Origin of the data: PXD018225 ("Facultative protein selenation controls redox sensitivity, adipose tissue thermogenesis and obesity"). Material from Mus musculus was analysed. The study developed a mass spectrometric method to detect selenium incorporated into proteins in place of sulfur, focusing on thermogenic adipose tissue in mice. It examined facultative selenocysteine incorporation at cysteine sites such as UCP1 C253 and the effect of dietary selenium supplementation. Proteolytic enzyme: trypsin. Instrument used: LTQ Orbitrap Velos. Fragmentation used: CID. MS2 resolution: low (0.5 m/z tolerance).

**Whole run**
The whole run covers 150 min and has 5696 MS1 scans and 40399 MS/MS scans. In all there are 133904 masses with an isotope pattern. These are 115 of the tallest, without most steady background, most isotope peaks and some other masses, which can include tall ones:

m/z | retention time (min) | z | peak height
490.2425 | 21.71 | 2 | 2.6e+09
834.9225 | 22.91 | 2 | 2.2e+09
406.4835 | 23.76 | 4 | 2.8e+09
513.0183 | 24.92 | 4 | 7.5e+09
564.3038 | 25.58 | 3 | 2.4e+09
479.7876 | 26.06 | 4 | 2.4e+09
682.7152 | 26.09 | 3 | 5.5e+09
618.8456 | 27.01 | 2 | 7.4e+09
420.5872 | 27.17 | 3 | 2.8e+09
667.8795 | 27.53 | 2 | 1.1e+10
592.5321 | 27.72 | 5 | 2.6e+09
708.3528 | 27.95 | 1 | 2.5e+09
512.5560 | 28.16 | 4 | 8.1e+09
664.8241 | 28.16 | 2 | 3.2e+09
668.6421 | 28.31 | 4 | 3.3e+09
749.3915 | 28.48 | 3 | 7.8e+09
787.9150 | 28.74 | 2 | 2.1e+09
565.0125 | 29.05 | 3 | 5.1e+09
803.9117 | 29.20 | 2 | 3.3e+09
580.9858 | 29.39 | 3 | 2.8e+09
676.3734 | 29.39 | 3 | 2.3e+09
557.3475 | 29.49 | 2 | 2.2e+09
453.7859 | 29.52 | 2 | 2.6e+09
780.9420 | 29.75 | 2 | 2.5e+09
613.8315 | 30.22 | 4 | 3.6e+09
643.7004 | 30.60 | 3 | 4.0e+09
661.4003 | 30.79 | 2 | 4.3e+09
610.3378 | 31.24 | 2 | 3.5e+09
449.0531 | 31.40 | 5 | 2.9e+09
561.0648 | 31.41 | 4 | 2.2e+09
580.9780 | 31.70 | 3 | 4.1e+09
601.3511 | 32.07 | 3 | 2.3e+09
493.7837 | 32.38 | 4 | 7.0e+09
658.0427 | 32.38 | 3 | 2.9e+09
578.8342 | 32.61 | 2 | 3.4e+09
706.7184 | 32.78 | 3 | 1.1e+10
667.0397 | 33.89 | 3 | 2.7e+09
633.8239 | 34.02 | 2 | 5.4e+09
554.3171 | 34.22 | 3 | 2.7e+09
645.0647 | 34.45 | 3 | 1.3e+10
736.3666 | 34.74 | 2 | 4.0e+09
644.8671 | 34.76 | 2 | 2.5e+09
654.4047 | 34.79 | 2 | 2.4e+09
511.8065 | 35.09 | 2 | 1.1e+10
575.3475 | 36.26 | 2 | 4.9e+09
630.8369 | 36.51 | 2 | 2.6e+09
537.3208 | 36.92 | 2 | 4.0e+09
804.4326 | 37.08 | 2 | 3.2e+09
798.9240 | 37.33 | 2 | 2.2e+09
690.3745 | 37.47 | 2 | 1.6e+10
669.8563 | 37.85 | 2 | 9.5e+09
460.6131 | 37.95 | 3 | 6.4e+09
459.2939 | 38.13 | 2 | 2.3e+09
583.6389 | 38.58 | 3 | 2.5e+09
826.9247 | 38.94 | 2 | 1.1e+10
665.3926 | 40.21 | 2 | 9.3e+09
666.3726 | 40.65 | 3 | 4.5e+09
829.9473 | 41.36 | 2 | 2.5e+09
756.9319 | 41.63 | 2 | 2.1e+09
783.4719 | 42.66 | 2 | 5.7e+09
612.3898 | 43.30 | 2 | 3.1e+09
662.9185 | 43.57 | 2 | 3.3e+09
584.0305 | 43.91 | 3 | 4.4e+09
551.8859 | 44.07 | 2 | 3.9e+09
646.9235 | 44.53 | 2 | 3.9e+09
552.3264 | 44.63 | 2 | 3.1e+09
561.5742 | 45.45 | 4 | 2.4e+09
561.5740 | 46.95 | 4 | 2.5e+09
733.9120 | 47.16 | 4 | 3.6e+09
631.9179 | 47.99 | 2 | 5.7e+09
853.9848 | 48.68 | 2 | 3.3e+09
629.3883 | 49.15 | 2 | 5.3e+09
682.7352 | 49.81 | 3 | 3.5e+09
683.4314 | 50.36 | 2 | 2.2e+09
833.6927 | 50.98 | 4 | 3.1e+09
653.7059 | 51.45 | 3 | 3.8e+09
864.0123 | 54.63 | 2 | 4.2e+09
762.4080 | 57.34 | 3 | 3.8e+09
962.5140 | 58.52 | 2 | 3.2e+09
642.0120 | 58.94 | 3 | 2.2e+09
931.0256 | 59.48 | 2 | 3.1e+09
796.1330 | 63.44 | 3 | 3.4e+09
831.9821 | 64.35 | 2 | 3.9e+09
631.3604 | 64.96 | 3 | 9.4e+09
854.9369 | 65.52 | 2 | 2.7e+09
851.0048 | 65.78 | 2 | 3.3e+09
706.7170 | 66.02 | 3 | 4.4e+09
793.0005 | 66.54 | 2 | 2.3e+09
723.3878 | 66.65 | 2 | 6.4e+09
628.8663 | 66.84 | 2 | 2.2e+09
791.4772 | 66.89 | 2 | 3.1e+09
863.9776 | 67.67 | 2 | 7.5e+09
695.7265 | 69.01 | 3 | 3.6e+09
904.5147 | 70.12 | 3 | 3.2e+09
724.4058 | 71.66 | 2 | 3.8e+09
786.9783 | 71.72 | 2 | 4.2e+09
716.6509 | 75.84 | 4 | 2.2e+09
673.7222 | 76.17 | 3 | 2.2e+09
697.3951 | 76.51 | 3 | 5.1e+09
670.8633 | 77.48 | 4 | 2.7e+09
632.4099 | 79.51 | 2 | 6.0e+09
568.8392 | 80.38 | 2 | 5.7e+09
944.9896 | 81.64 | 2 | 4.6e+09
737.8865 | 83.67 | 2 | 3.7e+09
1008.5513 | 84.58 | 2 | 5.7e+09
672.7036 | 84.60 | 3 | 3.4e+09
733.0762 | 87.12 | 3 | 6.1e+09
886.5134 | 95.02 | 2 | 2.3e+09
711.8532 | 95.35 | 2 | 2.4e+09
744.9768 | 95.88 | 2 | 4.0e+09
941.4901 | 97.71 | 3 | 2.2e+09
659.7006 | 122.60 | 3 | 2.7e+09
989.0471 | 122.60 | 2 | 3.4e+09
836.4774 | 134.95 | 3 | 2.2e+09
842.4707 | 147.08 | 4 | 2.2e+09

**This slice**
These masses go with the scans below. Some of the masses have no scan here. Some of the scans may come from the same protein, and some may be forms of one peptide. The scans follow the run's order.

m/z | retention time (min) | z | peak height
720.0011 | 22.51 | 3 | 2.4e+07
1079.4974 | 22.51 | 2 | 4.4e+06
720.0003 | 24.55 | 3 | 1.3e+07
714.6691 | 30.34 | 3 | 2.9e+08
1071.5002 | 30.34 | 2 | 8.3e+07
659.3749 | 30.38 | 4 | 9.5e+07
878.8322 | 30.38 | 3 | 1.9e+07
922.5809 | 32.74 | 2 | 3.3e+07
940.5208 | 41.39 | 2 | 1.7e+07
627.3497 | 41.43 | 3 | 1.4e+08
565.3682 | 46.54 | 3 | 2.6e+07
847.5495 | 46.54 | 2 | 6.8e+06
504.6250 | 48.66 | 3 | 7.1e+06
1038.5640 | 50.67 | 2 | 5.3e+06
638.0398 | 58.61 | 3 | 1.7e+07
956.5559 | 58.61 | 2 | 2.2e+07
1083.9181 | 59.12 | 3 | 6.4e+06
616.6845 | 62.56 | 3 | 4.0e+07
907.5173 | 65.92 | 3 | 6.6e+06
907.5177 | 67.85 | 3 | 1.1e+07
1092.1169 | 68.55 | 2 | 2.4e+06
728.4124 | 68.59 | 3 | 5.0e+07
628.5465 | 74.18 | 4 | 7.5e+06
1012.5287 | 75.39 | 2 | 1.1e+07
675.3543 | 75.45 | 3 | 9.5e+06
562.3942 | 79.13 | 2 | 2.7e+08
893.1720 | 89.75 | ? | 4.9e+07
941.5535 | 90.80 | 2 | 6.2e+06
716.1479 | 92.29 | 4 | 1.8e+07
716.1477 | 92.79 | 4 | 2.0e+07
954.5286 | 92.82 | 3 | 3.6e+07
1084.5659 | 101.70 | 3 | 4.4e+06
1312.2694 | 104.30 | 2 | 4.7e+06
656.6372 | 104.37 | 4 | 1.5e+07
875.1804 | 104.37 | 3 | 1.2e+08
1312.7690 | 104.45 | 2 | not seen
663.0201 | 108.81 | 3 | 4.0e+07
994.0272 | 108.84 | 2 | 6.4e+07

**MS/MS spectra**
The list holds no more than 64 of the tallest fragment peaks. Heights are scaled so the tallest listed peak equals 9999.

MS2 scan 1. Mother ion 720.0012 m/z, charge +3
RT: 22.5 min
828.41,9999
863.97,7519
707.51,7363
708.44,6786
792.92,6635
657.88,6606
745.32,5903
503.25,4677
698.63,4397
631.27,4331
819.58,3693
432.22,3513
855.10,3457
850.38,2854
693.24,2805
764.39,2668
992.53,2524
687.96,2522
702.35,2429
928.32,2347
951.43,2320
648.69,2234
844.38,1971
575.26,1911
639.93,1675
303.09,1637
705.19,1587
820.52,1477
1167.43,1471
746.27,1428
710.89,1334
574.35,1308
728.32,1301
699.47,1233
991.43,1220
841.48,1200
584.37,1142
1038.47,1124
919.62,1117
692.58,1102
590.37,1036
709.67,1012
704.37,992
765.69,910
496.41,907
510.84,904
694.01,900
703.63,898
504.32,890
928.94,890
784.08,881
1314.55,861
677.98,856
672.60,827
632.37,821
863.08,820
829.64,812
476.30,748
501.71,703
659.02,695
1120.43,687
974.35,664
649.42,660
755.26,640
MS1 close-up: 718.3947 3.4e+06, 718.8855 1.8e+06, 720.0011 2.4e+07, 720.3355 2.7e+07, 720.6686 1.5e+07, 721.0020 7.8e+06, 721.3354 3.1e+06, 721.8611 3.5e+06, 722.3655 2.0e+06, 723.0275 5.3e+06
Interpreted peaks: y2+ +QR = 303.09 | y4+ +AE = 503.25 | y5+ +A = 574.35 | y6+ +G = 631.27 | y7+ +N = 745.32 | y8+ +V = 844.38 | y9+ +M[+15.9949] = 991.43 | y9++ = 496.41 | y10+ +E = 1120.43 | b4+ = 590.37 | b6+ +ME = 850.38 | b7+ +T = 951.43 | b7++ = 476.30 | b8+ +S = 1038.47 | b9+ +E = 1167.43 | b9++ = 584.37 | b10+ +M[+15.9949] = 1314.55 | b10++ = 657.88 | b11++ +V = 707.51 | b12++ +N = 764.39 | b13++ +G = 792.92 | b14++ +A = 828.41 | b16++ +AE = 928.32 | b17++ +Q = 992.53 | y7-NH3+ = 728.32 | y9-NH3+ = 974.35 | b9-H2O++ = 575.26 | b11-H2O++ = 698.63 | b12-H2O++ = 755.26 | b14-H2O++ = 819.58 | b16-H2O++ = 919.62 | y3+ or b2+ = 432.22 | b15-H2O++ or y16-H2O++ = 855.10 | y16++ or b15++ = 863.97 | y4+ iso1 = 504.32 | y6+ iso1 = 632.37 | y7+ iso1 = 746.27
Match: [+229.1629]-MAGTMETSEM[+15.9949]VNGAAEQR, confident, 99%

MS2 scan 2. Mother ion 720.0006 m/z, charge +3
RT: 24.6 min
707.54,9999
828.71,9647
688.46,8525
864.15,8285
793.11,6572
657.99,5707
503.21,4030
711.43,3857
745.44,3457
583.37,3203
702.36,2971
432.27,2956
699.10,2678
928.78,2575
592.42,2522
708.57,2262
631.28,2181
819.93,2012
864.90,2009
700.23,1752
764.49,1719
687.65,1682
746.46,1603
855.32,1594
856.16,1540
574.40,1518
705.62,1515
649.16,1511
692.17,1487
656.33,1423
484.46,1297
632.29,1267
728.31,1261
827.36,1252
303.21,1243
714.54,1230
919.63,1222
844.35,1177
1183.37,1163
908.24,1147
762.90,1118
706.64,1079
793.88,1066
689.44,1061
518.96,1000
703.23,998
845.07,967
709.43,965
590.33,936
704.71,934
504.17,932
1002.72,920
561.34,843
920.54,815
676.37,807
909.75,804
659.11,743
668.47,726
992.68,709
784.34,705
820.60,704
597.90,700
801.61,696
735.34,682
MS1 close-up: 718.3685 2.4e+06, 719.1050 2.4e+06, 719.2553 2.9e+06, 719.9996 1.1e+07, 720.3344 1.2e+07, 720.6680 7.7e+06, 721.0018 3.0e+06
The same precursor as scan 1, but 2 min later. A modification may sit on another residue here, which would move the fragments between the two sites. Shared peaks include that scan's b16++, b17++, y2+, y4+, y5+, y6+, y7+ and y8+.
Interpreted peaks: y2+ +QR = 303.21 | y4+ +AE = 503.21 | y5+ +A = 574.40 | y6+ +G = 631.28 | y7+ +N = 745.44 | y8+ +V = 844.35 | y13++ = 711.43 | b4+ = 590.33 | b9+ = 1183.37 | b9++ = 592.42 | b10++ +M = 657.99 | b11++ +V = 707.54 | b12++ +N = 764.49 | b13++ +G = 793.11 | b14++ +A = 828.71 | b16++ +AE = 928.78 | b17++ +Q = 992.68 | y7-NH3+ = 728.31 | b9-H2O++ = 583.37 | b16-H2O++ = 919.63 | y3+ or b2+ = 432.27 | b15++ or y16++ = 864.15 | y4+ iso1 = 504.17 | y7+ iso1 = 746.46
Match: [+229.1629]-MAGTM[+15.9949]ETSEMVNGAAEQR, leaning, 80%; [+229.1629]-M[+15.9949]AGTMETSEMVNGAAEQR, doubtful, 10%; [+229.1629]-MAGTMETSEM[+15.9949]VNGAAEQR, doubtful, 5%

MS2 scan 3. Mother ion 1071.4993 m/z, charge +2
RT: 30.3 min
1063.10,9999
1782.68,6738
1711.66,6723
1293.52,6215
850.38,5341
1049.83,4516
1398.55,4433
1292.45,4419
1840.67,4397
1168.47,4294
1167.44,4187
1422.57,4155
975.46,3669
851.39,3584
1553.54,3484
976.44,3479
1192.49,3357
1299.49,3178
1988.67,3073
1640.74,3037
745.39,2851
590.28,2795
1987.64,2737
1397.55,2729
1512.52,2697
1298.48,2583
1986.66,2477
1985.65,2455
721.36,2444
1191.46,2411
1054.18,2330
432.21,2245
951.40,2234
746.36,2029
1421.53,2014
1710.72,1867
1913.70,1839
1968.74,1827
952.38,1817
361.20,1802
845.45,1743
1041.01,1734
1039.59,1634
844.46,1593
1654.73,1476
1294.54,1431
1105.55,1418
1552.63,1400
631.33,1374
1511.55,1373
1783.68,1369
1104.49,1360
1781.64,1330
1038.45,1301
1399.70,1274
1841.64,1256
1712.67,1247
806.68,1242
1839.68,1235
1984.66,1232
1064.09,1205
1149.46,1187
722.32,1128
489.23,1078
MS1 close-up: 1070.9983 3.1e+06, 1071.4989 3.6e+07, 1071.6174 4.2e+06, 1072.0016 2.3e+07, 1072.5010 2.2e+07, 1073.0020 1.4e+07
Compared with scan 1, the neutral mass is about 16.00 Da lighter. Shared peaks include that scan's b4+, b6+, b7+, b8+, b9+, y6+, y7+ and y8+. Moved by the same mass: that scan's b10+ to 1298.48, y9+ to 975.46, y10+ to 1104.49.
Interpreted peaks: y6+ = 631.33 | y7+ +N = 745.39 | y8+ +V = 844.46 | y9+ +M = 975.46 | y10+ +E = 1104.49 | y11+ +S = 1191.46 | y12+ +T = 1292.45 | y13+ +E = 1421.53 | y14+ +M = 1552.63 | y17+ +AGT = 1781.64 | b1+ +[+229.1629]-M = 361.20 | b3+ +AG = 489.23 | b4+ +T = 590.28 | b5+ +M = 721.36 | b6+ +E = 850.38 | b7+ +T = 951.40 | b8+ +S = 1038.45 | b9+ +E = 1167.44 | b10+ +M = 1298.48 | b11+ +V = 1397.55 | b12+ +N = 1511.55 | b16+ = 1839.68 | b9-H2O+ = 1149.46 | y3+ or b2+ = 432.21 | y16+ or b15+ = 1710.72 | b5+ iso1 = 722.32 | b6+ iso1 = 851.39
Match: [+229.1629]-MAGTMETSEMVNGAAEQR, confident, 99%

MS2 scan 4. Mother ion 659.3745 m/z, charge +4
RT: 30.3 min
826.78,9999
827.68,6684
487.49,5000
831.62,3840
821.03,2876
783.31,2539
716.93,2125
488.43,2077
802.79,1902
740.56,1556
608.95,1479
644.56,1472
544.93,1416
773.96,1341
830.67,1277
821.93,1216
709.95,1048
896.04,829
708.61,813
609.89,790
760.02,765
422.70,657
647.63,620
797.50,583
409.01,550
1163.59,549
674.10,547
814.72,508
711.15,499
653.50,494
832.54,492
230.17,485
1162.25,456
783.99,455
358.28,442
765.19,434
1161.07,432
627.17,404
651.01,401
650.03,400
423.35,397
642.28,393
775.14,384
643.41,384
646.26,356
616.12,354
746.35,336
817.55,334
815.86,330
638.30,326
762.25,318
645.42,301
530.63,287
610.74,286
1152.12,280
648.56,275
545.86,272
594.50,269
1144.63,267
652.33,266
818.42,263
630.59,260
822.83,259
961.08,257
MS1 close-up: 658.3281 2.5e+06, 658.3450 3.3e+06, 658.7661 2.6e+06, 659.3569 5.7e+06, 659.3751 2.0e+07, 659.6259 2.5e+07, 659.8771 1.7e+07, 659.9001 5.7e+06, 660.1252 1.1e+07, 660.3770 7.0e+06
Interpreted peaks: y10++ = 709.95 | y12++ +LQ = 830.67 | y13++ +M = 896.04 | b1+ +[+229.1629]-Q = 358.28 | b6++ = 608.95 | b7++ +A = 644.56 | b8++ +Q = 708.61 | b10++ +MD = 831.62 | b12+++ +K[+229.1629]E = 716.93 | b13+++ +A = 740.56 | b14+++ +Q = 783.31 | b15+++ +I = 821.03 | y4+ or y6++ = 487.49 | b5++ or y7++ = 544.93 | y11++ or b9++ = 773.96
Match: [+229.1629]-QK[+229.1629]EMLQAQMDK[+229.1629]EAQIR, confident, 99%

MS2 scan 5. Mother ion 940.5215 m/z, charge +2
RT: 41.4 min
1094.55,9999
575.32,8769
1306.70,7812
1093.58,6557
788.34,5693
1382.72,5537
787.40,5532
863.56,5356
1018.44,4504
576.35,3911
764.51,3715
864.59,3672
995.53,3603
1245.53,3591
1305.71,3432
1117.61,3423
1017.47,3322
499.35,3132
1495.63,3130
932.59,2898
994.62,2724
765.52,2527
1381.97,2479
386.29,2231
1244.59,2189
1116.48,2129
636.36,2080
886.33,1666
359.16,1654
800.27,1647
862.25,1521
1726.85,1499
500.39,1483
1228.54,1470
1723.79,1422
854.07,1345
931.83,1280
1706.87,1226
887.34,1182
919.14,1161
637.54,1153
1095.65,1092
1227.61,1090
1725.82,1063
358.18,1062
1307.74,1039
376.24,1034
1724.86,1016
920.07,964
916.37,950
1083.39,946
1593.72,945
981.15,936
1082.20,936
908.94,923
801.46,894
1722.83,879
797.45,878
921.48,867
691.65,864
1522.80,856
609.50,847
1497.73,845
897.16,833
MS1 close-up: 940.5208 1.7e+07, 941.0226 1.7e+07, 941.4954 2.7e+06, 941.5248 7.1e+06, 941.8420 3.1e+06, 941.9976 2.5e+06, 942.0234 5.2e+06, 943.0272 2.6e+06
Interpreted peaks: y3+ +ALR = 359.16 | y5+ +SE = 575.32 | y7+ +PD = 787.40 | y8+ +V = 886.33 | y9+ +M = 1017.47 | y10+ +V = 1116.48 | y11+ +Q = 1244.59 | y12++ +H = 691.65 | y14+ +VL = 1593.72 | b2+ +[+229.1629]-GV = 386.29 | b3+ +L = 499.35 | b4+ +H = 636.36 | b5+ +Q = 764.51 | b6+ +V = 863.56 | b7+ +M = 994.62 | b8+ +V = 1093.58 | b10+ +PD = 1305.71 | y11-NH3+ = 1227.61 | a2+ = 358.18 | parent-H2O++ = 931.83 | y5+ iso1 = 576.35 | b4+ iso1 = 637.54 | b6+ iso1 = 864.59 | y8+ iso1 = 887.34
Match: [+229.1629]-GVLHQVMVPDSEALR, confident, 99%

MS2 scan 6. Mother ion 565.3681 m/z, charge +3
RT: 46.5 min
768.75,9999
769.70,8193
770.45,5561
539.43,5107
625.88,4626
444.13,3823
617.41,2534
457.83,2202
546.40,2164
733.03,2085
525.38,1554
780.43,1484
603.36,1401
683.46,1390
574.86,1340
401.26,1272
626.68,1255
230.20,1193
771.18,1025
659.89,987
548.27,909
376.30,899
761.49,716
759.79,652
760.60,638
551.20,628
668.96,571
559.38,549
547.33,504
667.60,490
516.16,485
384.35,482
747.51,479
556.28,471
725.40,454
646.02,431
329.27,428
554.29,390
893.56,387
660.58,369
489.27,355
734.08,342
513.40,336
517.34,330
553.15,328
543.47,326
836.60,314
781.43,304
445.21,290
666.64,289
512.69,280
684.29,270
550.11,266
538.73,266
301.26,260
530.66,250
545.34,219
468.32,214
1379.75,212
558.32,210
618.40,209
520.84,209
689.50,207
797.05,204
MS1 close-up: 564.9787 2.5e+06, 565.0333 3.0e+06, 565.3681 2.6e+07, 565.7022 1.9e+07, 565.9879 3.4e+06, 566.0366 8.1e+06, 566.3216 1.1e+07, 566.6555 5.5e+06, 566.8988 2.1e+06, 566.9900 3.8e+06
Interpreted peaks: y1+ +K[+229.1629] = 376.30 | y2+ +L = 489.27 | y3+ +G = 546.40 | y4+ +A = 617.41 | y5+ +Y = 780.43 | y6+ +L = 893.56 | y7++ +K[+229.1629] = 625.88 | y8++ +D = 683.46 | b1+ +[+229.1629]-V = 329.27 | b2+ +D = 444.13 | b3++ +K[+229.1629] = 401.26 | b4++ +L = 457.83 | b5++ +Y = 539.43 | b6++ +A = 574.86 | b7++ +G = 603.36 | b8++ +L = 659.89 | a1+ = 301.26 | b2+ iso1 = 445.21 | y3+ iso1 = 547.33 | y4+ iso1 = 618.40 | y5+ iso1 = 781.43
Match: [+229.1629]-VDK[+229.1629]LYAGLK[+229.1629], confident, 99%

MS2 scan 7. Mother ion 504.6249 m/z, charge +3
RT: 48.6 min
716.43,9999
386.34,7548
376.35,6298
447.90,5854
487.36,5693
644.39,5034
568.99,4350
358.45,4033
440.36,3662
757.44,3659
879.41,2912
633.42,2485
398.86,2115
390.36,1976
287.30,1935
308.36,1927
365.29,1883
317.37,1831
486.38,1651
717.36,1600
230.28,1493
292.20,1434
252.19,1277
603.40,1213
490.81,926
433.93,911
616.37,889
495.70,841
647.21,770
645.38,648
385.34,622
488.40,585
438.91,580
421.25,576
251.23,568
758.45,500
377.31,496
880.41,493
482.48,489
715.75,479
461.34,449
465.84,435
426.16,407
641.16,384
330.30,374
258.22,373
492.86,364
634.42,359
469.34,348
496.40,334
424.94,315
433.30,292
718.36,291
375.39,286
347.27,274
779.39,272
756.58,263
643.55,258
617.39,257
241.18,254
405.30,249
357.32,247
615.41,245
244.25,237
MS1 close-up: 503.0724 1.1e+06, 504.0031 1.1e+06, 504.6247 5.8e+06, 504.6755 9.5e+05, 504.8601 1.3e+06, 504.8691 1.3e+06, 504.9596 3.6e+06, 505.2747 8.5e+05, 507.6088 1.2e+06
Interpreted peaks: y1+ +K[+229.1629] = 376.35 | y3+ +QE = 633.42 | y3++ = 317.37 | y4++ +Y = 398.86 | b3+ +[+229.1629]-LME = 603.40 | b4+ +I = 716.43 | b5+ +Y = 879.41 | b5++ = 440.36 | b7++ +QE = 568.99 | y2-H2O+ = 487.36 | y3-H2O+ = 615.41 | y3-NH3+ = 616.37 | y1+ iso1 = 377.31 | y3-NH3+ iso1 = 617.39 | y3+ iso1 = 634.42 | b4+ iso1 = 717.36 | b5+ iso1 = 880.41
Match: [+229.1629]-LMEIYQEK[+229.1629], fairly confident, 95%

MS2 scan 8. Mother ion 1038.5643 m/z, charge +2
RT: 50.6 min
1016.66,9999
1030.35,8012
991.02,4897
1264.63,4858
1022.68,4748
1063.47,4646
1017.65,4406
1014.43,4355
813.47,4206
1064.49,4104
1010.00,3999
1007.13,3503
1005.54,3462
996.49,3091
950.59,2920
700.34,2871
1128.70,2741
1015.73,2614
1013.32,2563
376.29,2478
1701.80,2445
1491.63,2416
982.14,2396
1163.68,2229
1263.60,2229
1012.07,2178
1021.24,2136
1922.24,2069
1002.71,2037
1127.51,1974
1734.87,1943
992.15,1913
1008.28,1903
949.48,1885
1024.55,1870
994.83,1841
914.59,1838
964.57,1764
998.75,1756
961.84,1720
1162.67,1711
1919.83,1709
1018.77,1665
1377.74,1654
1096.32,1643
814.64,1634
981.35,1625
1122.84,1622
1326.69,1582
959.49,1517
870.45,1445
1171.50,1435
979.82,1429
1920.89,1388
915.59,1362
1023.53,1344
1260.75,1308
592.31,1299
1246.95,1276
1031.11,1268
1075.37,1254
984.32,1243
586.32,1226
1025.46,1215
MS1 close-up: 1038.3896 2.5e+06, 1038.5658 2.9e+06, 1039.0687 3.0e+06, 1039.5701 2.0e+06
Interpreted peaks: y1+ +K[+229.1629] = 376.29 | y3+ +SE = 592.31 | y7+ = 949.48 | y8+ +N = 1063.47 | y9+ +V = 1162.67 | y10+ +T = 1263.60 | b3+ +[+229.1629]-LNE = 586.32 | b4+ +N = 700.34 | b5+ +L = 813.47 | b6+ +T = 914.59 | b8+ +VN = 1127.51 | b7-NH3+ = 996.49 | parent-NH3++ = 1030.35 | b5+ iso1 = 814.64 | b6+ iso1 = 915.59
Match: [+229.1629]-LNENLTVNGGGWSEK[+229.1629], confident, 99%

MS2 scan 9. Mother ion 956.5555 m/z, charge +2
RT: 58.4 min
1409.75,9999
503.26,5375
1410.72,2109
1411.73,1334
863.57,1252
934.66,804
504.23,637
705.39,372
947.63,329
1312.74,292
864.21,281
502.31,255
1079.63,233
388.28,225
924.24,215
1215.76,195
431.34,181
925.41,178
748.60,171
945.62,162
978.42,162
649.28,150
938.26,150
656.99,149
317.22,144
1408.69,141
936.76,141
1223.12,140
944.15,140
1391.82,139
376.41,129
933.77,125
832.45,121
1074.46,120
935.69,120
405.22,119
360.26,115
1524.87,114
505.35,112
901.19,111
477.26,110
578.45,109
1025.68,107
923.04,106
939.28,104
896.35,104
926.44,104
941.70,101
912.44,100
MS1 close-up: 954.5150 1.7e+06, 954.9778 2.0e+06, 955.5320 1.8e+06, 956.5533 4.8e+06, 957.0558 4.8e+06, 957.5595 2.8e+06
Interpreted peaks: y6+ = 934.66 | y10+ = 1312.74 | y11+ +P = 1409.75 | y11++ = 705.39 | b2+ +[+229.1629]-SA = 388.28 | b3+ +D = 503.26 | parent-H2O++ = 947.63 | b3+ iso1 = 504.23 | y6+ iso1 = 935.69 | y11+ iso1 = 1410.72
Match: [+229.1629]-SADPPPAIWVATTK[+229.1629], confident, 99%

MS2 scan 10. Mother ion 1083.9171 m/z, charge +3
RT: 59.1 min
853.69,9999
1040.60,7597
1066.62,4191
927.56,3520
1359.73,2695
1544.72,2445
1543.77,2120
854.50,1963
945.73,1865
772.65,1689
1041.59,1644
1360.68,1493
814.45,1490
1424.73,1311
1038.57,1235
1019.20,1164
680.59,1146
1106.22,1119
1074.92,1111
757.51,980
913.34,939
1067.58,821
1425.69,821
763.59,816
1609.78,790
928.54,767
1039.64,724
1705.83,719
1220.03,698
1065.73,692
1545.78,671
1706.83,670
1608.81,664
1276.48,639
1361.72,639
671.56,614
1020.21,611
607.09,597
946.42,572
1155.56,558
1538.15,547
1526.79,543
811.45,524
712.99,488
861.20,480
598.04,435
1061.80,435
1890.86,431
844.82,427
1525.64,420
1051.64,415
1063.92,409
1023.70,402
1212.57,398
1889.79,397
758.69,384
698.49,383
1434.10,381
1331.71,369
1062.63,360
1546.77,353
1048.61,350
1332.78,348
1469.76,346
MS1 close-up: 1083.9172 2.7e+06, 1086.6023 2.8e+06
Interpreted peaks: y6+ = 698.49 | y13+ = 1424.73 | y13++ = 712.99 | y15+ +PS = 1608.81 | y16+ +P = 1705.83 | y16++ = 853.69 | y18+ +PS = 1889.79 | y18++ = 945.73 | y19++ +F = 1019.20 | b9+ = 1212.57 | b10+ +F = 1359.73 | b10++ = 680.59 | b12+ +PS = 1543.77 | b12++ = 772.65 | b15++ +PPS = 913.34 | b18++ +PSS = 1048.61 | b20++ +DV = 1155.56 | b26++ = 1469.76 | b12-NH3+ = 1526.79 | b12-H2O++ = 763.59 | a10+ = 1331.71 | y9+ or b7+ = 1038.57 | y21++ or b19++ = 1106.22 | b10+ iso1 = 1360.68 | y13+ iso1 = 1425.69 | b12+ iso1 = 1544.72 | y15+ iso1 = 1609.78 | y16+ iso1 = 1706.83 | y18+ iso1 = 1890.86
Match: [+229.1629]-LRPQSVQSSFPSPPSPSSDVQLTTLAHR as its M+1 isotope, fairly confident, 95%

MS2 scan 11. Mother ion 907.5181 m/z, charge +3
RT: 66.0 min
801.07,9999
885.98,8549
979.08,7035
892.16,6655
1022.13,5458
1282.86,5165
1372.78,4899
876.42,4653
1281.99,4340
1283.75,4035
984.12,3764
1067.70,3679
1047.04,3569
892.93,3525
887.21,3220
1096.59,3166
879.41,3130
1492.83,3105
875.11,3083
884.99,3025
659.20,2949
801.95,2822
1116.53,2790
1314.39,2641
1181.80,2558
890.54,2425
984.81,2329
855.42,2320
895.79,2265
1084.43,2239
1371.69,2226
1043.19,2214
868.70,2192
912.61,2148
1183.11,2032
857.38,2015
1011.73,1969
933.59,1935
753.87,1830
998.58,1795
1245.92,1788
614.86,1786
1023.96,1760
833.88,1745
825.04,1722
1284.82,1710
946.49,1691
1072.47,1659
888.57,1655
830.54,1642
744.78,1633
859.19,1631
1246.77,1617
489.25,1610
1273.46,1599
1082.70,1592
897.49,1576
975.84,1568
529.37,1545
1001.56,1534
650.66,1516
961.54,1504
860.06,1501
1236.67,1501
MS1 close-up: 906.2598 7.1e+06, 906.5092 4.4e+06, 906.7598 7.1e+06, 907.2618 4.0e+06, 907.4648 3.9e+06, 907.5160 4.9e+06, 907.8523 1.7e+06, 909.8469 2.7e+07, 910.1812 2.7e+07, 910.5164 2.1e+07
Interpreted peaks: y5+ = 529.37 | y8+ +LNV = 855.42 | y9+ +G = 912.61 | y10+ +V = 1011.73 | y13+ +VAT = 1282.86 | y15+ +PL = 1492.83 | y16++ +R = 825.04 | y21++ = 1023.96 | y22++ +S = 1067.70 | y24++ +S[+27.9949]L = 1181.80 | b8+ = 1001.56 | b9+ +A = 1072.47 | b10++ +R = 614.86 | b17++ = 933.59 | b19++ +LN = 1047.04 | b20++ +V = 1096.59 | y13+ iso1 = 1283.75
Match: [+229.1629]-ES[+27.9949]LSGQAAARPLVATVGLNVPASVR, leaning, 75%; [+229.1629]-ESLS[+27.9949]GQAAARPLVATVGLNVPASVR, doubtful, 10%

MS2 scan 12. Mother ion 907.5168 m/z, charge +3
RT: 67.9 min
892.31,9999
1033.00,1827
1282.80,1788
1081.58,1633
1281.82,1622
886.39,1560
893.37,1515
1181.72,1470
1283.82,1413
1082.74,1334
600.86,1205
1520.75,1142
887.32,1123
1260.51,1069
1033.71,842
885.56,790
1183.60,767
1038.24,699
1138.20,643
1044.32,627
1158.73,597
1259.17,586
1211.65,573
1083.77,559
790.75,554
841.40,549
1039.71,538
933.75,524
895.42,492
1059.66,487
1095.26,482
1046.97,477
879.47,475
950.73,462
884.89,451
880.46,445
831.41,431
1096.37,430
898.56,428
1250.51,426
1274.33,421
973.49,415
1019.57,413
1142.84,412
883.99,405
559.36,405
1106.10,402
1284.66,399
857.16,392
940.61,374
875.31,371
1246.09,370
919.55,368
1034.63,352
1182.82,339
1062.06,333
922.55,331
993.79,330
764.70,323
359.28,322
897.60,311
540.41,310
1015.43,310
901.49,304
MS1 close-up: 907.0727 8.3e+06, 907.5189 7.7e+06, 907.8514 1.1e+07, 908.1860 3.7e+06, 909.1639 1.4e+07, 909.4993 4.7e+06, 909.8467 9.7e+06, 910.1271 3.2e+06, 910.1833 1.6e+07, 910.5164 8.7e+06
Interpreted peaks: y9+ = 940.61 | y12+ +ATV = 1211.65 | y15+ +PLV = 1520.75 | y21++ = 1038.24 | y22++ +S = 1081.58 | y23++ +L = 1138.20 | y24++ +S = 1181.72 | b1+ +[+229.1629]-E = 359.28 | b3+ +SL = 559.36 | b6+ +SGQ = 831.41 | b8+ +AA = 973.49 | b9+ +A = 1044.32 | b10++ +R = 600.86 | b15++ = 841.40 | b17++ +VG = 919.55 | b19++ +LN = 1033.00 | b10-NH3+ = 1183.60
Match: [+229.1629]-ESLSGQAAARPLVATVGLNVPAS[+27.9949]VR, leaning, 80%

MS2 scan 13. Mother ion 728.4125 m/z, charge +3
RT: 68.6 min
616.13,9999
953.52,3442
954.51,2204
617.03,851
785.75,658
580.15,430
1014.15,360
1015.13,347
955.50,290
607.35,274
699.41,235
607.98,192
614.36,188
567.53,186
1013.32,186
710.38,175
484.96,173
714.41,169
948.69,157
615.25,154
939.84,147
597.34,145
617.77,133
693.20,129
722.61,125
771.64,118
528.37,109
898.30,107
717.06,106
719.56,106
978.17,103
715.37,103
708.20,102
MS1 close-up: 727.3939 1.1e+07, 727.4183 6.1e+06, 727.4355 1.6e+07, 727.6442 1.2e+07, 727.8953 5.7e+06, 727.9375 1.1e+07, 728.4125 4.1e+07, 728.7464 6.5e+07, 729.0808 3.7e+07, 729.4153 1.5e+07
Interpreted peaks: y8+ = 953.52 | b5+ = 699.41 | b9++ = 616.13 | b12++ +PEI = 785.75 | y8+ iso1 = 954.51
Match: [+229.1629]-NALNGIRFDPEIPQTLR, confident, 99%

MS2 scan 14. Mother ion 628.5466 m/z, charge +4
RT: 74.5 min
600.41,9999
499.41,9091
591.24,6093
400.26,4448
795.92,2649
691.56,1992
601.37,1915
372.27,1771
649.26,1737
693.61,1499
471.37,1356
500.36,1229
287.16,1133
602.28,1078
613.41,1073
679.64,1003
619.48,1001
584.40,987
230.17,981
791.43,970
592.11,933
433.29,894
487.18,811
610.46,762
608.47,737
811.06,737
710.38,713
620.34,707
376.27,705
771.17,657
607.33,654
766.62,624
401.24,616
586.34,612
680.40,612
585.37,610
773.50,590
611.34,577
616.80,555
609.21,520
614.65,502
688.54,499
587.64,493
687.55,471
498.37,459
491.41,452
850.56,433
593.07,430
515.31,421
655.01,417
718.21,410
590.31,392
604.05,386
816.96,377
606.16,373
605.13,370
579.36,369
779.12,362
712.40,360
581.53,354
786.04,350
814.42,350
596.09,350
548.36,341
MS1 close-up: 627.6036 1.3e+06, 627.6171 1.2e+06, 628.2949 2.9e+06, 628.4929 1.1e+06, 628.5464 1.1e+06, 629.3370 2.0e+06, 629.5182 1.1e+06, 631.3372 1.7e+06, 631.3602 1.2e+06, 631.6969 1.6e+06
Interpreted peaks: no assignments
Match: unknown

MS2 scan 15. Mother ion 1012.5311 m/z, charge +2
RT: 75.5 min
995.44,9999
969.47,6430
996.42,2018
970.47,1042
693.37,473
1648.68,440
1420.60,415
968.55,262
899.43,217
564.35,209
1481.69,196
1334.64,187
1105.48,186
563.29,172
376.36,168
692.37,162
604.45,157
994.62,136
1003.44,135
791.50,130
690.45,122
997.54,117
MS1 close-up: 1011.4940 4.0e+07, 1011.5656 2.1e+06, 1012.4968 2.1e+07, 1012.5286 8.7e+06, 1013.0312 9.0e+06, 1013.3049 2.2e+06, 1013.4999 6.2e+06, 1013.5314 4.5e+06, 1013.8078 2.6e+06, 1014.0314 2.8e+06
Interpreted peaks: y1+ +K[+229.1629] = 376.36 | y3+ +LD = 604.45 | b4+ = 690.45 | b5+ +T = 791.50 | b10+ = 1420.60 | b12+ +LD = 1648.68
Match: [+229.1629]-AELFTQSC[+125.0477]ADLDK[+229.1629], fairly confident, 90%

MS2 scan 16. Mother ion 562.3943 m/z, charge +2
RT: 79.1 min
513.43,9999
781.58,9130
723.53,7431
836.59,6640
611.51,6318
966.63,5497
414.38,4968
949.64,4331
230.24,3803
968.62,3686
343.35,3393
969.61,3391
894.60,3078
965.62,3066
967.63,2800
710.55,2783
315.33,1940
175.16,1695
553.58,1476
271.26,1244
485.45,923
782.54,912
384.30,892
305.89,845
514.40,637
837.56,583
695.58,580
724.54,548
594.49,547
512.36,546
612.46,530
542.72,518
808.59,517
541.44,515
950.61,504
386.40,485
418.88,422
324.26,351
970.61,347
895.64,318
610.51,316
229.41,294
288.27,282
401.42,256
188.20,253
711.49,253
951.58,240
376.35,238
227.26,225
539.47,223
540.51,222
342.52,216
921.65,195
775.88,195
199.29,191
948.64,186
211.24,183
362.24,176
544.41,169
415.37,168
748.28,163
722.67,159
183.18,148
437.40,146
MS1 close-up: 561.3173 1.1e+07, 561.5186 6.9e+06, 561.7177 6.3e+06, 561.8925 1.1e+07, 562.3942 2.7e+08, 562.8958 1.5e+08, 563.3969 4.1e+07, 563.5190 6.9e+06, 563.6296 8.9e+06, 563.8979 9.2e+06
Interpreted peaks: y1+ +R = 175.16 | y2+ +I = 288.27 | y3+ +L = 401.42 | y7+ = 781.58 | b1+ +[+229.1629]-I = 343.35 | b3+ +PV = 539.47 | b4+ +A = 610.51 | b5+ +L = 723.53 | b6+ +L = 836.59 | b7+ +I = 949.64 | y2-NH3+ = 271.26 | y3-NH3+ = 384.30 | a1+ = 315.33 | a5+ = 695.58 | a6+ = 808.59 | parent-H2O++ = 553.58 | b5+ iso1 = 724.54 | y7+ iso1 = 782.54 | b6+ iso1 = 837.56 | b7+ iso1 = 950.61
Match: [+229.1629]-IPVALLIR, confident, 99%

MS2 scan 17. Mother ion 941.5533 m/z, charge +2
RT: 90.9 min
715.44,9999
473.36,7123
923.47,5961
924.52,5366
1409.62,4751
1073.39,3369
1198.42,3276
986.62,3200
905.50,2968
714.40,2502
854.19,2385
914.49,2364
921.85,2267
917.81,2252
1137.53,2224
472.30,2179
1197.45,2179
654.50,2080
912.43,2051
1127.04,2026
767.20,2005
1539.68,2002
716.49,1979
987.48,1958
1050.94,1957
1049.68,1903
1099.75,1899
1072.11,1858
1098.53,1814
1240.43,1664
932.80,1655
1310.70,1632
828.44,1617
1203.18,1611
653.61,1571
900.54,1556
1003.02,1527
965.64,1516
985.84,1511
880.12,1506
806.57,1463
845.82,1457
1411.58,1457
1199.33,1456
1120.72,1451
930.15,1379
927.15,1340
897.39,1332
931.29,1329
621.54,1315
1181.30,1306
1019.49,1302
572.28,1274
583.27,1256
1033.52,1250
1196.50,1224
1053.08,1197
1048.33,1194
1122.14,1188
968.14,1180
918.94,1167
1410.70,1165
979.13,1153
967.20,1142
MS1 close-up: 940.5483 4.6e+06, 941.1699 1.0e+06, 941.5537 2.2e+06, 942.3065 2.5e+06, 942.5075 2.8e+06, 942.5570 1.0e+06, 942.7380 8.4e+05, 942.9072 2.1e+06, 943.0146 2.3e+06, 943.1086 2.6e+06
Interpreted peaks: y2+ +PK[+229.1629] = 473.36 | y3+ +V = 572.28 | y10+ = 1411.58 | b6+ = 986.62 | b8+ +PN = 1197.45 | b9+ +I = 1310.70 | b10+ +V = 1409.62 | parent-H2O++ = 932.80 | b6+ iso1 = 987.48 | b10+ iso1 = 1410.70
Match: [+229.1629]-QLSSC[+125.0477]LPNIVPK[+229.1629], fairly confident, 90%

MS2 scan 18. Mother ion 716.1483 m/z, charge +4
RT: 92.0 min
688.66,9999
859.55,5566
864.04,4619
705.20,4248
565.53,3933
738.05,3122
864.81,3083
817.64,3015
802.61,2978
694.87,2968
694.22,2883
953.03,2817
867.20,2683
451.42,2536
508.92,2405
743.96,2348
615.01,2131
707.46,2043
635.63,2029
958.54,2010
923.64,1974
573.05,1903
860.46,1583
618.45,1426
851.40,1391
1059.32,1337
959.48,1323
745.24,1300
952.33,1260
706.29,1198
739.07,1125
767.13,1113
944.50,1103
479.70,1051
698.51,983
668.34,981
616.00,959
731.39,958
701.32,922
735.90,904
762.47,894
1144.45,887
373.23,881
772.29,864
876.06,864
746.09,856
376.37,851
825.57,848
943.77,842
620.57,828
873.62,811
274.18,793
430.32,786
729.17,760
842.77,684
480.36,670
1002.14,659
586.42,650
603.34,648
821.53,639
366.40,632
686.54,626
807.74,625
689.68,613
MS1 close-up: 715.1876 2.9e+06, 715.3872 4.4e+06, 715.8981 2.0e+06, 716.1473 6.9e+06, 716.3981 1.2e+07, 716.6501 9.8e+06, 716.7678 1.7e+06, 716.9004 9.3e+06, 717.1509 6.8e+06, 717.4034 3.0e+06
Interpreted peaks: y1+ +K[+229.1629] = 376.37 | y6++ = 451.42 | y7++ +D = 508.92 | y8++ +I = 565.53 | y9++ +V = 615.01 | y10++ +F = 688.66 | y11++ +V = 738.05 | y12++ +E = 802.61 | y14+++ +WN = 635.63 | y15++ +V = 1002.14 | b4+ = 618.45 | b5+ +I = 731.39 | b5++ = 366.40 | b6++ +Q = 430.32 | b7+ +V = 958.54 | b11++ = 743.96 | b12++ +F = 817.64 | b13++ +V = 867.20 | b14++ +I = 923.64 | b16++ +DR = 1059.32 | y11-H2O++ = 729.17 | b6+ or y13++ = 859.55 | b7+ iso1 = 959.48
Match: [+229.1629]-ETTGIQVWNEVFVIDRPNGTK[+229.1629], confident, 99%

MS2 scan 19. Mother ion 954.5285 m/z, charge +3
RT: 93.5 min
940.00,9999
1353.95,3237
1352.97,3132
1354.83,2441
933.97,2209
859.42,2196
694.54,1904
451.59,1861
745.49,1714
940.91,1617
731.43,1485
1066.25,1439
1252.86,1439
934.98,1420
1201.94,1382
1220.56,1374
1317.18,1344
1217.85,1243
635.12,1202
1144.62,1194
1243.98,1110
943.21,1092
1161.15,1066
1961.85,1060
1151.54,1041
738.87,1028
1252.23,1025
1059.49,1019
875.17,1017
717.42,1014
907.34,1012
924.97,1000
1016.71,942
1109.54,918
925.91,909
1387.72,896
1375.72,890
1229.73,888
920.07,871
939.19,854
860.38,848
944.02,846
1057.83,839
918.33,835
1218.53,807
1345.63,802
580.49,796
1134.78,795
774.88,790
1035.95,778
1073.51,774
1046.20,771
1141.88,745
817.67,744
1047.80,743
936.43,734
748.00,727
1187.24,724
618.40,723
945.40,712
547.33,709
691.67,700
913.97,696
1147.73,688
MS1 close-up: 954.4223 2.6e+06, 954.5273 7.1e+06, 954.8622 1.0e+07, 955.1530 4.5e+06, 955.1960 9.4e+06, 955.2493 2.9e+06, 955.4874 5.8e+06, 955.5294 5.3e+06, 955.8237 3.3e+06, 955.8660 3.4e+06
Same neutral mass as scan 18, at another charge, but 2 min later. Shared peaks include that scan's b4+, b5+, b12++, b16++ and y6++.
Interpreted peaks: y5+ = 745.49 | y6++ +R = 451.59 | y7+ +D = 1016.71 | y10+ +FVI = 1375.72 | y16++ = 1066.25 | y18++ +GI = 1151.54 | y19++ +T = 1201.94 | y20++ +T = 1252.23 | b4+ = 618.40 | b5+ +I = 731.43 | b8+ +QVW = 1144.62 | b10+ +NE = 1387.72 | b10++ = 694.54 | b12++ +VF = 817.67 | b16++ = 1059.49 | b20++ = 1243.98 | b6+ or y13++ = 859.42
Match: [+229.1629]-ETTGIQVWNEVFVIDRPNGTK[+229.1629], confident, 99%

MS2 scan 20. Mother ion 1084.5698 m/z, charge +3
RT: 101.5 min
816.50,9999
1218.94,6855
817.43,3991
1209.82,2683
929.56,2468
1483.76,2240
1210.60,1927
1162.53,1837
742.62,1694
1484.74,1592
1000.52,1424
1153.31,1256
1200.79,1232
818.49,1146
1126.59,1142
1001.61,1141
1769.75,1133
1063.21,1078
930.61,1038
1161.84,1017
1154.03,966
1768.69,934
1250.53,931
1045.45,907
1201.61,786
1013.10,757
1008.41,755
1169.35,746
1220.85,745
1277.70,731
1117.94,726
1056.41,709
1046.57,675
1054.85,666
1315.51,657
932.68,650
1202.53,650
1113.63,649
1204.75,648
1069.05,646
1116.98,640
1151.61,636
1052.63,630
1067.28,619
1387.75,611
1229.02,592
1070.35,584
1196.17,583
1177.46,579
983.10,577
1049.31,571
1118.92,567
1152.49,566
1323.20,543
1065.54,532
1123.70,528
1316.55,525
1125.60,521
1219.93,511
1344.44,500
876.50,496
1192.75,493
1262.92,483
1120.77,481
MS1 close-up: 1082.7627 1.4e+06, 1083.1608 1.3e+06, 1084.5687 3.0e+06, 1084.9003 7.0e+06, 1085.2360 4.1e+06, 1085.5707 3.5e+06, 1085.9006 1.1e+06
Interpreted peaks: y5+ = 816.50 | y6+ +L = 929.56 | y7+ +A = 1000.52 | y8+ +L = 1113.63 | y12+ = 1483.76 | y12++ = 742.62 | b11+ = 1151.61 | b12+ +V = 1250.53 | b17+ = 1768.69 | b22++ = 1126.59 | b23++ +A = 1162.53 | b24++ +L = 1218.94 | b24-H2O++ or b24-NH3++ = 1209.82 | y5+ iso1 = 817.43 | y6+ iso1 = 930.61 | b11+ iso1 = 1152.49 | y12+ iso1 = 1484.74 | b17+ iso1 = 1769.75
Match: NADLHSGTELIVDNSMAPASDLALPLETK[+229.1629], fairly confident, 90%

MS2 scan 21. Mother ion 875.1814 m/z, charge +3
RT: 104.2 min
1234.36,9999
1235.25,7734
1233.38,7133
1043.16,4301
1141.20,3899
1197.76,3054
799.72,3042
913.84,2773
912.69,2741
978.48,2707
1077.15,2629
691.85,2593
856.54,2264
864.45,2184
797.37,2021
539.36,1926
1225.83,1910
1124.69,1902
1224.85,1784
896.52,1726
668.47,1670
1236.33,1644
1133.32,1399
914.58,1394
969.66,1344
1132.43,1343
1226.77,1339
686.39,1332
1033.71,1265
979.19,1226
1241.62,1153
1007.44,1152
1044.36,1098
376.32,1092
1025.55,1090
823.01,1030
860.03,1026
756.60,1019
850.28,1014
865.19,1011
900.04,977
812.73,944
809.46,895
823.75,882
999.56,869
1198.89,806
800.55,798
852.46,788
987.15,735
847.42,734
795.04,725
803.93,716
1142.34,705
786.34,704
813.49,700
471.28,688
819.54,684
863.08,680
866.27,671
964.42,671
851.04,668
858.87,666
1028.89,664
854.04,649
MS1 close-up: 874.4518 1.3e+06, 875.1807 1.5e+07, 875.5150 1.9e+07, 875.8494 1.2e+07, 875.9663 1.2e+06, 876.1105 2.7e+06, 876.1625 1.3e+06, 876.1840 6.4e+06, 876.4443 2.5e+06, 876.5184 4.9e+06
Interpreted peaks: y1+ +K[+229.1629] = 376.32 | y2+ +Y = 539.36 | y3+ +E = 668.47 | y4+ +E = 797.37 | y5+ +V = 896.52 | y6+ +E = 1025.55 | y8++ +EK[+229.1629] = 756.60 | y10++ +SL = 856.54 | y13++ +QLL = 1033.71 | y14++ +S = 1077.15 | y15++ +Q = 1141.20 | b2+ +[+229.1629]-LQ = 471.28 | b4+ +SQ = 686.39 | b6+ +LL = 912.69 | b7+ +S = 999.56 | b9+ +LE = 1241.62 | b11++ +K[+229.1629]E = 864.45 | b13++ +VE = 978.48 | b14++ +E = 1043.16 | b15++ +Y = 1124.69 | y9-H2O++ = 803.93 | y10-H2O++ = 847.42 | b5+ or b10++ = 799.72 | y12++ or b13-H2O++ = 969.66
Match: [+229.1629]-LQSQLLSLEK[+229.1629]EVEEYK[+229.1629], confident, 99%

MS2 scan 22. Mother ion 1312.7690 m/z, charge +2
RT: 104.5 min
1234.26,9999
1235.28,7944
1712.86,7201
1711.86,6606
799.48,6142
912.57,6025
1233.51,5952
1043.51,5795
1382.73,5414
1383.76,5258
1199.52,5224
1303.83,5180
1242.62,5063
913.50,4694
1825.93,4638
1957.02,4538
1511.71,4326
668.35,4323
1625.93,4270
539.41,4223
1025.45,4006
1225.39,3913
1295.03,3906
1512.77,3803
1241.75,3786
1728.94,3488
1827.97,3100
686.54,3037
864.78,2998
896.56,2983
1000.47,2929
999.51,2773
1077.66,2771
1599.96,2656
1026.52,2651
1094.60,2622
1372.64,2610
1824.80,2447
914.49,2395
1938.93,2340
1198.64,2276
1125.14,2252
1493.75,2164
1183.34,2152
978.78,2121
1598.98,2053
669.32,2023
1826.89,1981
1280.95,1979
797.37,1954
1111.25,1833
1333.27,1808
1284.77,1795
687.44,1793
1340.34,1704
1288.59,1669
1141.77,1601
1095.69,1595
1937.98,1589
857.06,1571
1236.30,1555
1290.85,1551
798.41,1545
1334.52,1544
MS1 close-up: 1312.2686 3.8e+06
Interpreted peaks: y2+ +YK[+229.1629] = 539.41 | y3+ +E = 668.35 | y4+ +E = 797.37 | y5+ +V = 896.56 | y6+ +E = 1025.45 | y7+ +K[+229.1629] = 1382.73 | y8+ +E = 1511.71 | y10+ +SL = 1711.86 | b4+ = 686.54 | b5+ +L = 799.48 | b6+ +L = 912.57 | b7+ +S = 999.51 | b9+ +LE = 1241.75 | b10+ +K[+229.1629] = 1598.98 | b11++ +E = 864.78 | b13++ +VE = 978.78 | y8-H2O+ = 1493.75 | b8-H2O+ = 1094.60 | y12+ or b13-H2O+ = 1937.98 | b4+ iso1 = 687.44 | y6+ iso1 = 1026.52 | b8-H2O+ iso1 = 1095.69 | y7+ iso1 = 1383.76 | y8+ iso1 = 1512.77 | y10+ iso1 = 1712.86
Match: [+229.1629]-LQSQLLSLEK[+229.1629]EVEEYK[+229.1629] as its M+1 isotope, confident, 98%

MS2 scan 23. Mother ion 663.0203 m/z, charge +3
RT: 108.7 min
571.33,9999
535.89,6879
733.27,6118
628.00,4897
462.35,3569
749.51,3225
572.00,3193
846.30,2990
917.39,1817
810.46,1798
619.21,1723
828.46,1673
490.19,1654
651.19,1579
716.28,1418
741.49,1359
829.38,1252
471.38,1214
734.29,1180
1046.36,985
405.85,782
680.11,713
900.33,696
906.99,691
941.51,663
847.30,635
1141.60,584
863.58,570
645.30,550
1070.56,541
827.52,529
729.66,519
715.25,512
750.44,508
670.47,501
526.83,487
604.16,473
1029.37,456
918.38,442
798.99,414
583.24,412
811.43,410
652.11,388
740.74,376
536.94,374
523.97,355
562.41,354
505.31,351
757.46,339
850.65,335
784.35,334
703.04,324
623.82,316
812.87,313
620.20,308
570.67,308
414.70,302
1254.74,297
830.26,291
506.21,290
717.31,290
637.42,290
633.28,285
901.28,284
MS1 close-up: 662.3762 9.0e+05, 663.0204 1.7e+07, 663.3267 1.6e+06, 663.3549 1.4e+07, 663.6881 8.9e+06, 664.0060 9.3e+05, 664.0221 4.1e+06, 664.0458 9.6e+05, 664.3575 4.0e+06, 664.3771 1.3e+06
Interpreted peaks: y3+ +C[+125.0477]SR = 490.19 | y4+ +E = 619.21 | y5+ +N = 733.27 | y6+ +L = 846.30 | y7+ +A = 917.39 | y8+ +E = 1046.36 | y10++ +SL = 623.82 | b4+ = 670.47 | b5+ +A = 741.49 | b6+ +S = 828.46 | b7+ +L = 941.51 | b7++ = 471.38 | b8+ +E = 1070.56 | b8++ = 535.89 | b9+ +A = 1141.60 | b10+ +L = 1254.74 | b10++ = 628.00 | b12++ +NE = 749.51 | b14++ +C[+125.0477]S = 906.99 | y5-H2O+ = 715.25 | y5-NH3+ = 716.28 | y7-NH3+ = 900.33 | y8-NH3+ = 1029.37 | b6-H2O+ = 810.46 | b7-H2O++ = 462.35 | b3+ or b9++ = 571.33 | y4+ iso1 = 620.20 | y5-NH3+ iso1 = 717.31 | y5+ iso1 = 734.29 | b6-H2O+ iso1 = 811.43 | y6+ iso1 = 847.30 | y7-NH3+ iso1 = 901.28 | y7+ iso1 = 918.38
Match: [+229.1629]-ILDVASLEALNEC[+125.0477]SR, confident, 99%

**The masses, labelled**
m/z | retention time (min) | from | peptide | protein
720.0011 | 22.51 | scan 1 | [+229.1629]-MAGTMETSEM[+15.9949]VNGAAEQR | Sptbn1
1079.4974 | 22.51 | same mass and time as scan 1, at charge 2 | [+229.1629]-MAGTMETSEM[+15.9949]VNGAAEQR | Sptbn1
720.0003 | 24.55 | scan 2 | [+229.1629]-MAGTM[+15.9949]ETSEMVNGAAEQR (site uncertain) | Sptbn1
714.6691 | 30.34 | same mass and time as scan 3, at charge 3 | [+229.1629]-MAGTMETSEMVNGAAEQR | Sptbn1
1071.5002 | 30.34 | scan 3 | [+229.1629]-MAGTMETSEMVNGAAEQR | Sptbn1
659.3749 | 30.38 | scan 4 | [+229.1629]-QK[+229.1629]EMLQAQMDK[+229.1629]EAQIR | Gcn1
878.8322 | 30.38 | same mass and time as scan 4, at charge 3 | [+229.1629]-QK[+229.1629]EMLQAQMDK[+229.1629]EAQIR | Gcn1
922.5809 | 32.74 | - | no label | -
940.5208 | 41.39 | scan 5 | [+229.1629]-GVLHQVMVPDSEALR | Dnajc11
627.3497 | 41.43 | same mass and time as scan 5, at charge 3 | [+229.1629]-GVLHQVMVPDSEALR | Dnajc11
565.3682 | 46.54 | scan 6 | [+229.1629]-VDK[+229.1629]LYAGLK[+229.1629] | Sptbn1
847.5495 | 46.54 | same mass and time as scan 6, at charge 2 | [+229.1629]-VDK[+229.1629]LYAGLK[+229.1629] | Sptbn1
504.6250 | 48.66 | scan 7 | [+229.1629]-LMEIYQEK[+229.1629] | Gcn1
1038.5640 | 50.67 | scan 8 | [+229.1629]-LNENLTVNGGGWSEK[+229.1629] | Mtdh
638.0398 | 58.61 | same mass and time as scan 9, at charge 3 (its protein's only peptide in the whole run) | [+229.1629]-SADPPPAIWVATTK[+229.1629] | Wdr48 (rests on one peptide)
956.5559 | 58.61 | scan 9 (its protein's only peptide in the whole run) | [+229.1629]-SADPPPAIWVATTK[+229.1629] | Wdr48 (rests on one peptide)
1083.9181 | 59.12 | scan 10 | [+229.1629]-LRPQSVQSSFPSPPSPSSDVQLTTLAHR as its M+1 isotope | Aup1
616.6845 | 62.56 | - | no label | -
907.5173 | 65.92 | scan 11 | [+229.1629]-ES[+27.9949]LSGQAAARPLVATVGLNVPASVR (site uncertain) | Uqcrfs1
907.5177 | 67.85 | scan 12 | [+229.1629]-ESLSGQAAARPLVATVGLNVPAS[+27.9949]VR (uncertain) | Uqcrfs1, if the peptide is right
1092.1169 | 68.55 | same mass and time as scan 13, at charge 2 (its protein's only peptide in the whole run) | [+229.1629]-NALNGIRFDPEIPQTLR | Rbpms (rests on one peptide)
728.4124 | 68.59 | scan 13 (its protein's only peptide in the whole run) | [+229.1629]-NALNGIRFDPEIPQTLR | Rbpms (rests on one peptide)
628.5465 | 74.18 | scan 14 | no label | -
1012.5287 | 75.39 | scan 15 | [+229.1629]-AELFTQSC[+125.0477]ADLDK[+229.1629] | Sptbn1
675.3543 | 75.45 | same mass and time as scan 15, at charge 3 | [+229.1629]-AELFTQSC[+125.0477]ADLDK[+229.1629] | Sptbn1
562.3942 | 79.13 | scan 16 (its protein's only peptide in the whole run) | [+229.1629]-IPVALLIR | Cx3cl1 (rests on one peptide)
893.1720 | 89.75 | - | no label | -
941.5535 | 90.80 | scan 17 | [+229.1629]-QLSSC[+125.0477]LPNIVPK[+229.1629] | Gcn1
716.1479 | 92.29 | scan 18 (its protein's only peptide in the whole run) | [+229.1629]-ETTGIQVWNEVFVIDRPNGTK[+229.1629] | Atl2 (rests on one peptide)
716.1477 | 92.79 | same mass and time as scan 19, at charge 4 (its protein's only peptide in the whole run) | [+229.1629]-ETTGIQVWNEVFVIDRPNGTK[+229.1629] | Atl2 (rests on one peptide)
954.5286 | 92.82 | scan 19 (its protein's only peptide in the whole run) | [+229.1629]-ETTGIQVWNEVFVIDRPNGTK[+229.1629] | Atl2 (rests on one peptide)
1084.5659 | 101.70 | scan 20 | NADLHSGTELIVDNSMAPASDLALPLETK[+229.1629] | Map4
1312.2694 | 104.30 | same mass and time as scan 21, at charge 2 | [+229.1629]-LQSQLLSLEK[+229.1629]EVEEYK[+229.1629] | Dnm2
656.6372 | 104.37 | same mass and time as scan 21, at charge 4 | [+229.1629]-LQSQLLSLEK[+229.1629]EVEEYK[+229.1629] | Dnm2
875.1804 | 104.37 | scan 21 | [+229.1629]-LQSQLLSLEK[+229.1629]EVEEYK[+229.1629] | Dnm2
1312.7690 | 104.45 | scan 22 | [+229.1629]-LQSQLLSLEK[+229.1629]EVEEYK[+229.1629] as its M+1 isotope | Dnm2
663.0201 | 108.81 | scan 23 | [+229.1629]-ILDVASLEALNEC[+125.0477]SR | Gcn1
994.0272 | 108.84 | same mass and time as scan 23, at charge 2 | [+229.1629]-ILDVASLEALNEC[+125.0477]SR | Gcn1

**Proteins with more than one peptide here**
- Scans 1, 2, 3, 6 and 15: 3 peptides of Spectrin beta chain, non-erythrocytic 1 (Sptbn1, Q62261). These scans cover residues 1382-1394, 1676-1684 and 2140-2157 of its 2363 residues.
- Scans 4, 7, 17 and 23: 4 peptides of Stalled ribosome sensor GCN1 (Gcn1, E9PVA8). These scans cover residues 830-845, 1201-1208, 1531-1542 and 2635-2649 of its 2671 residues.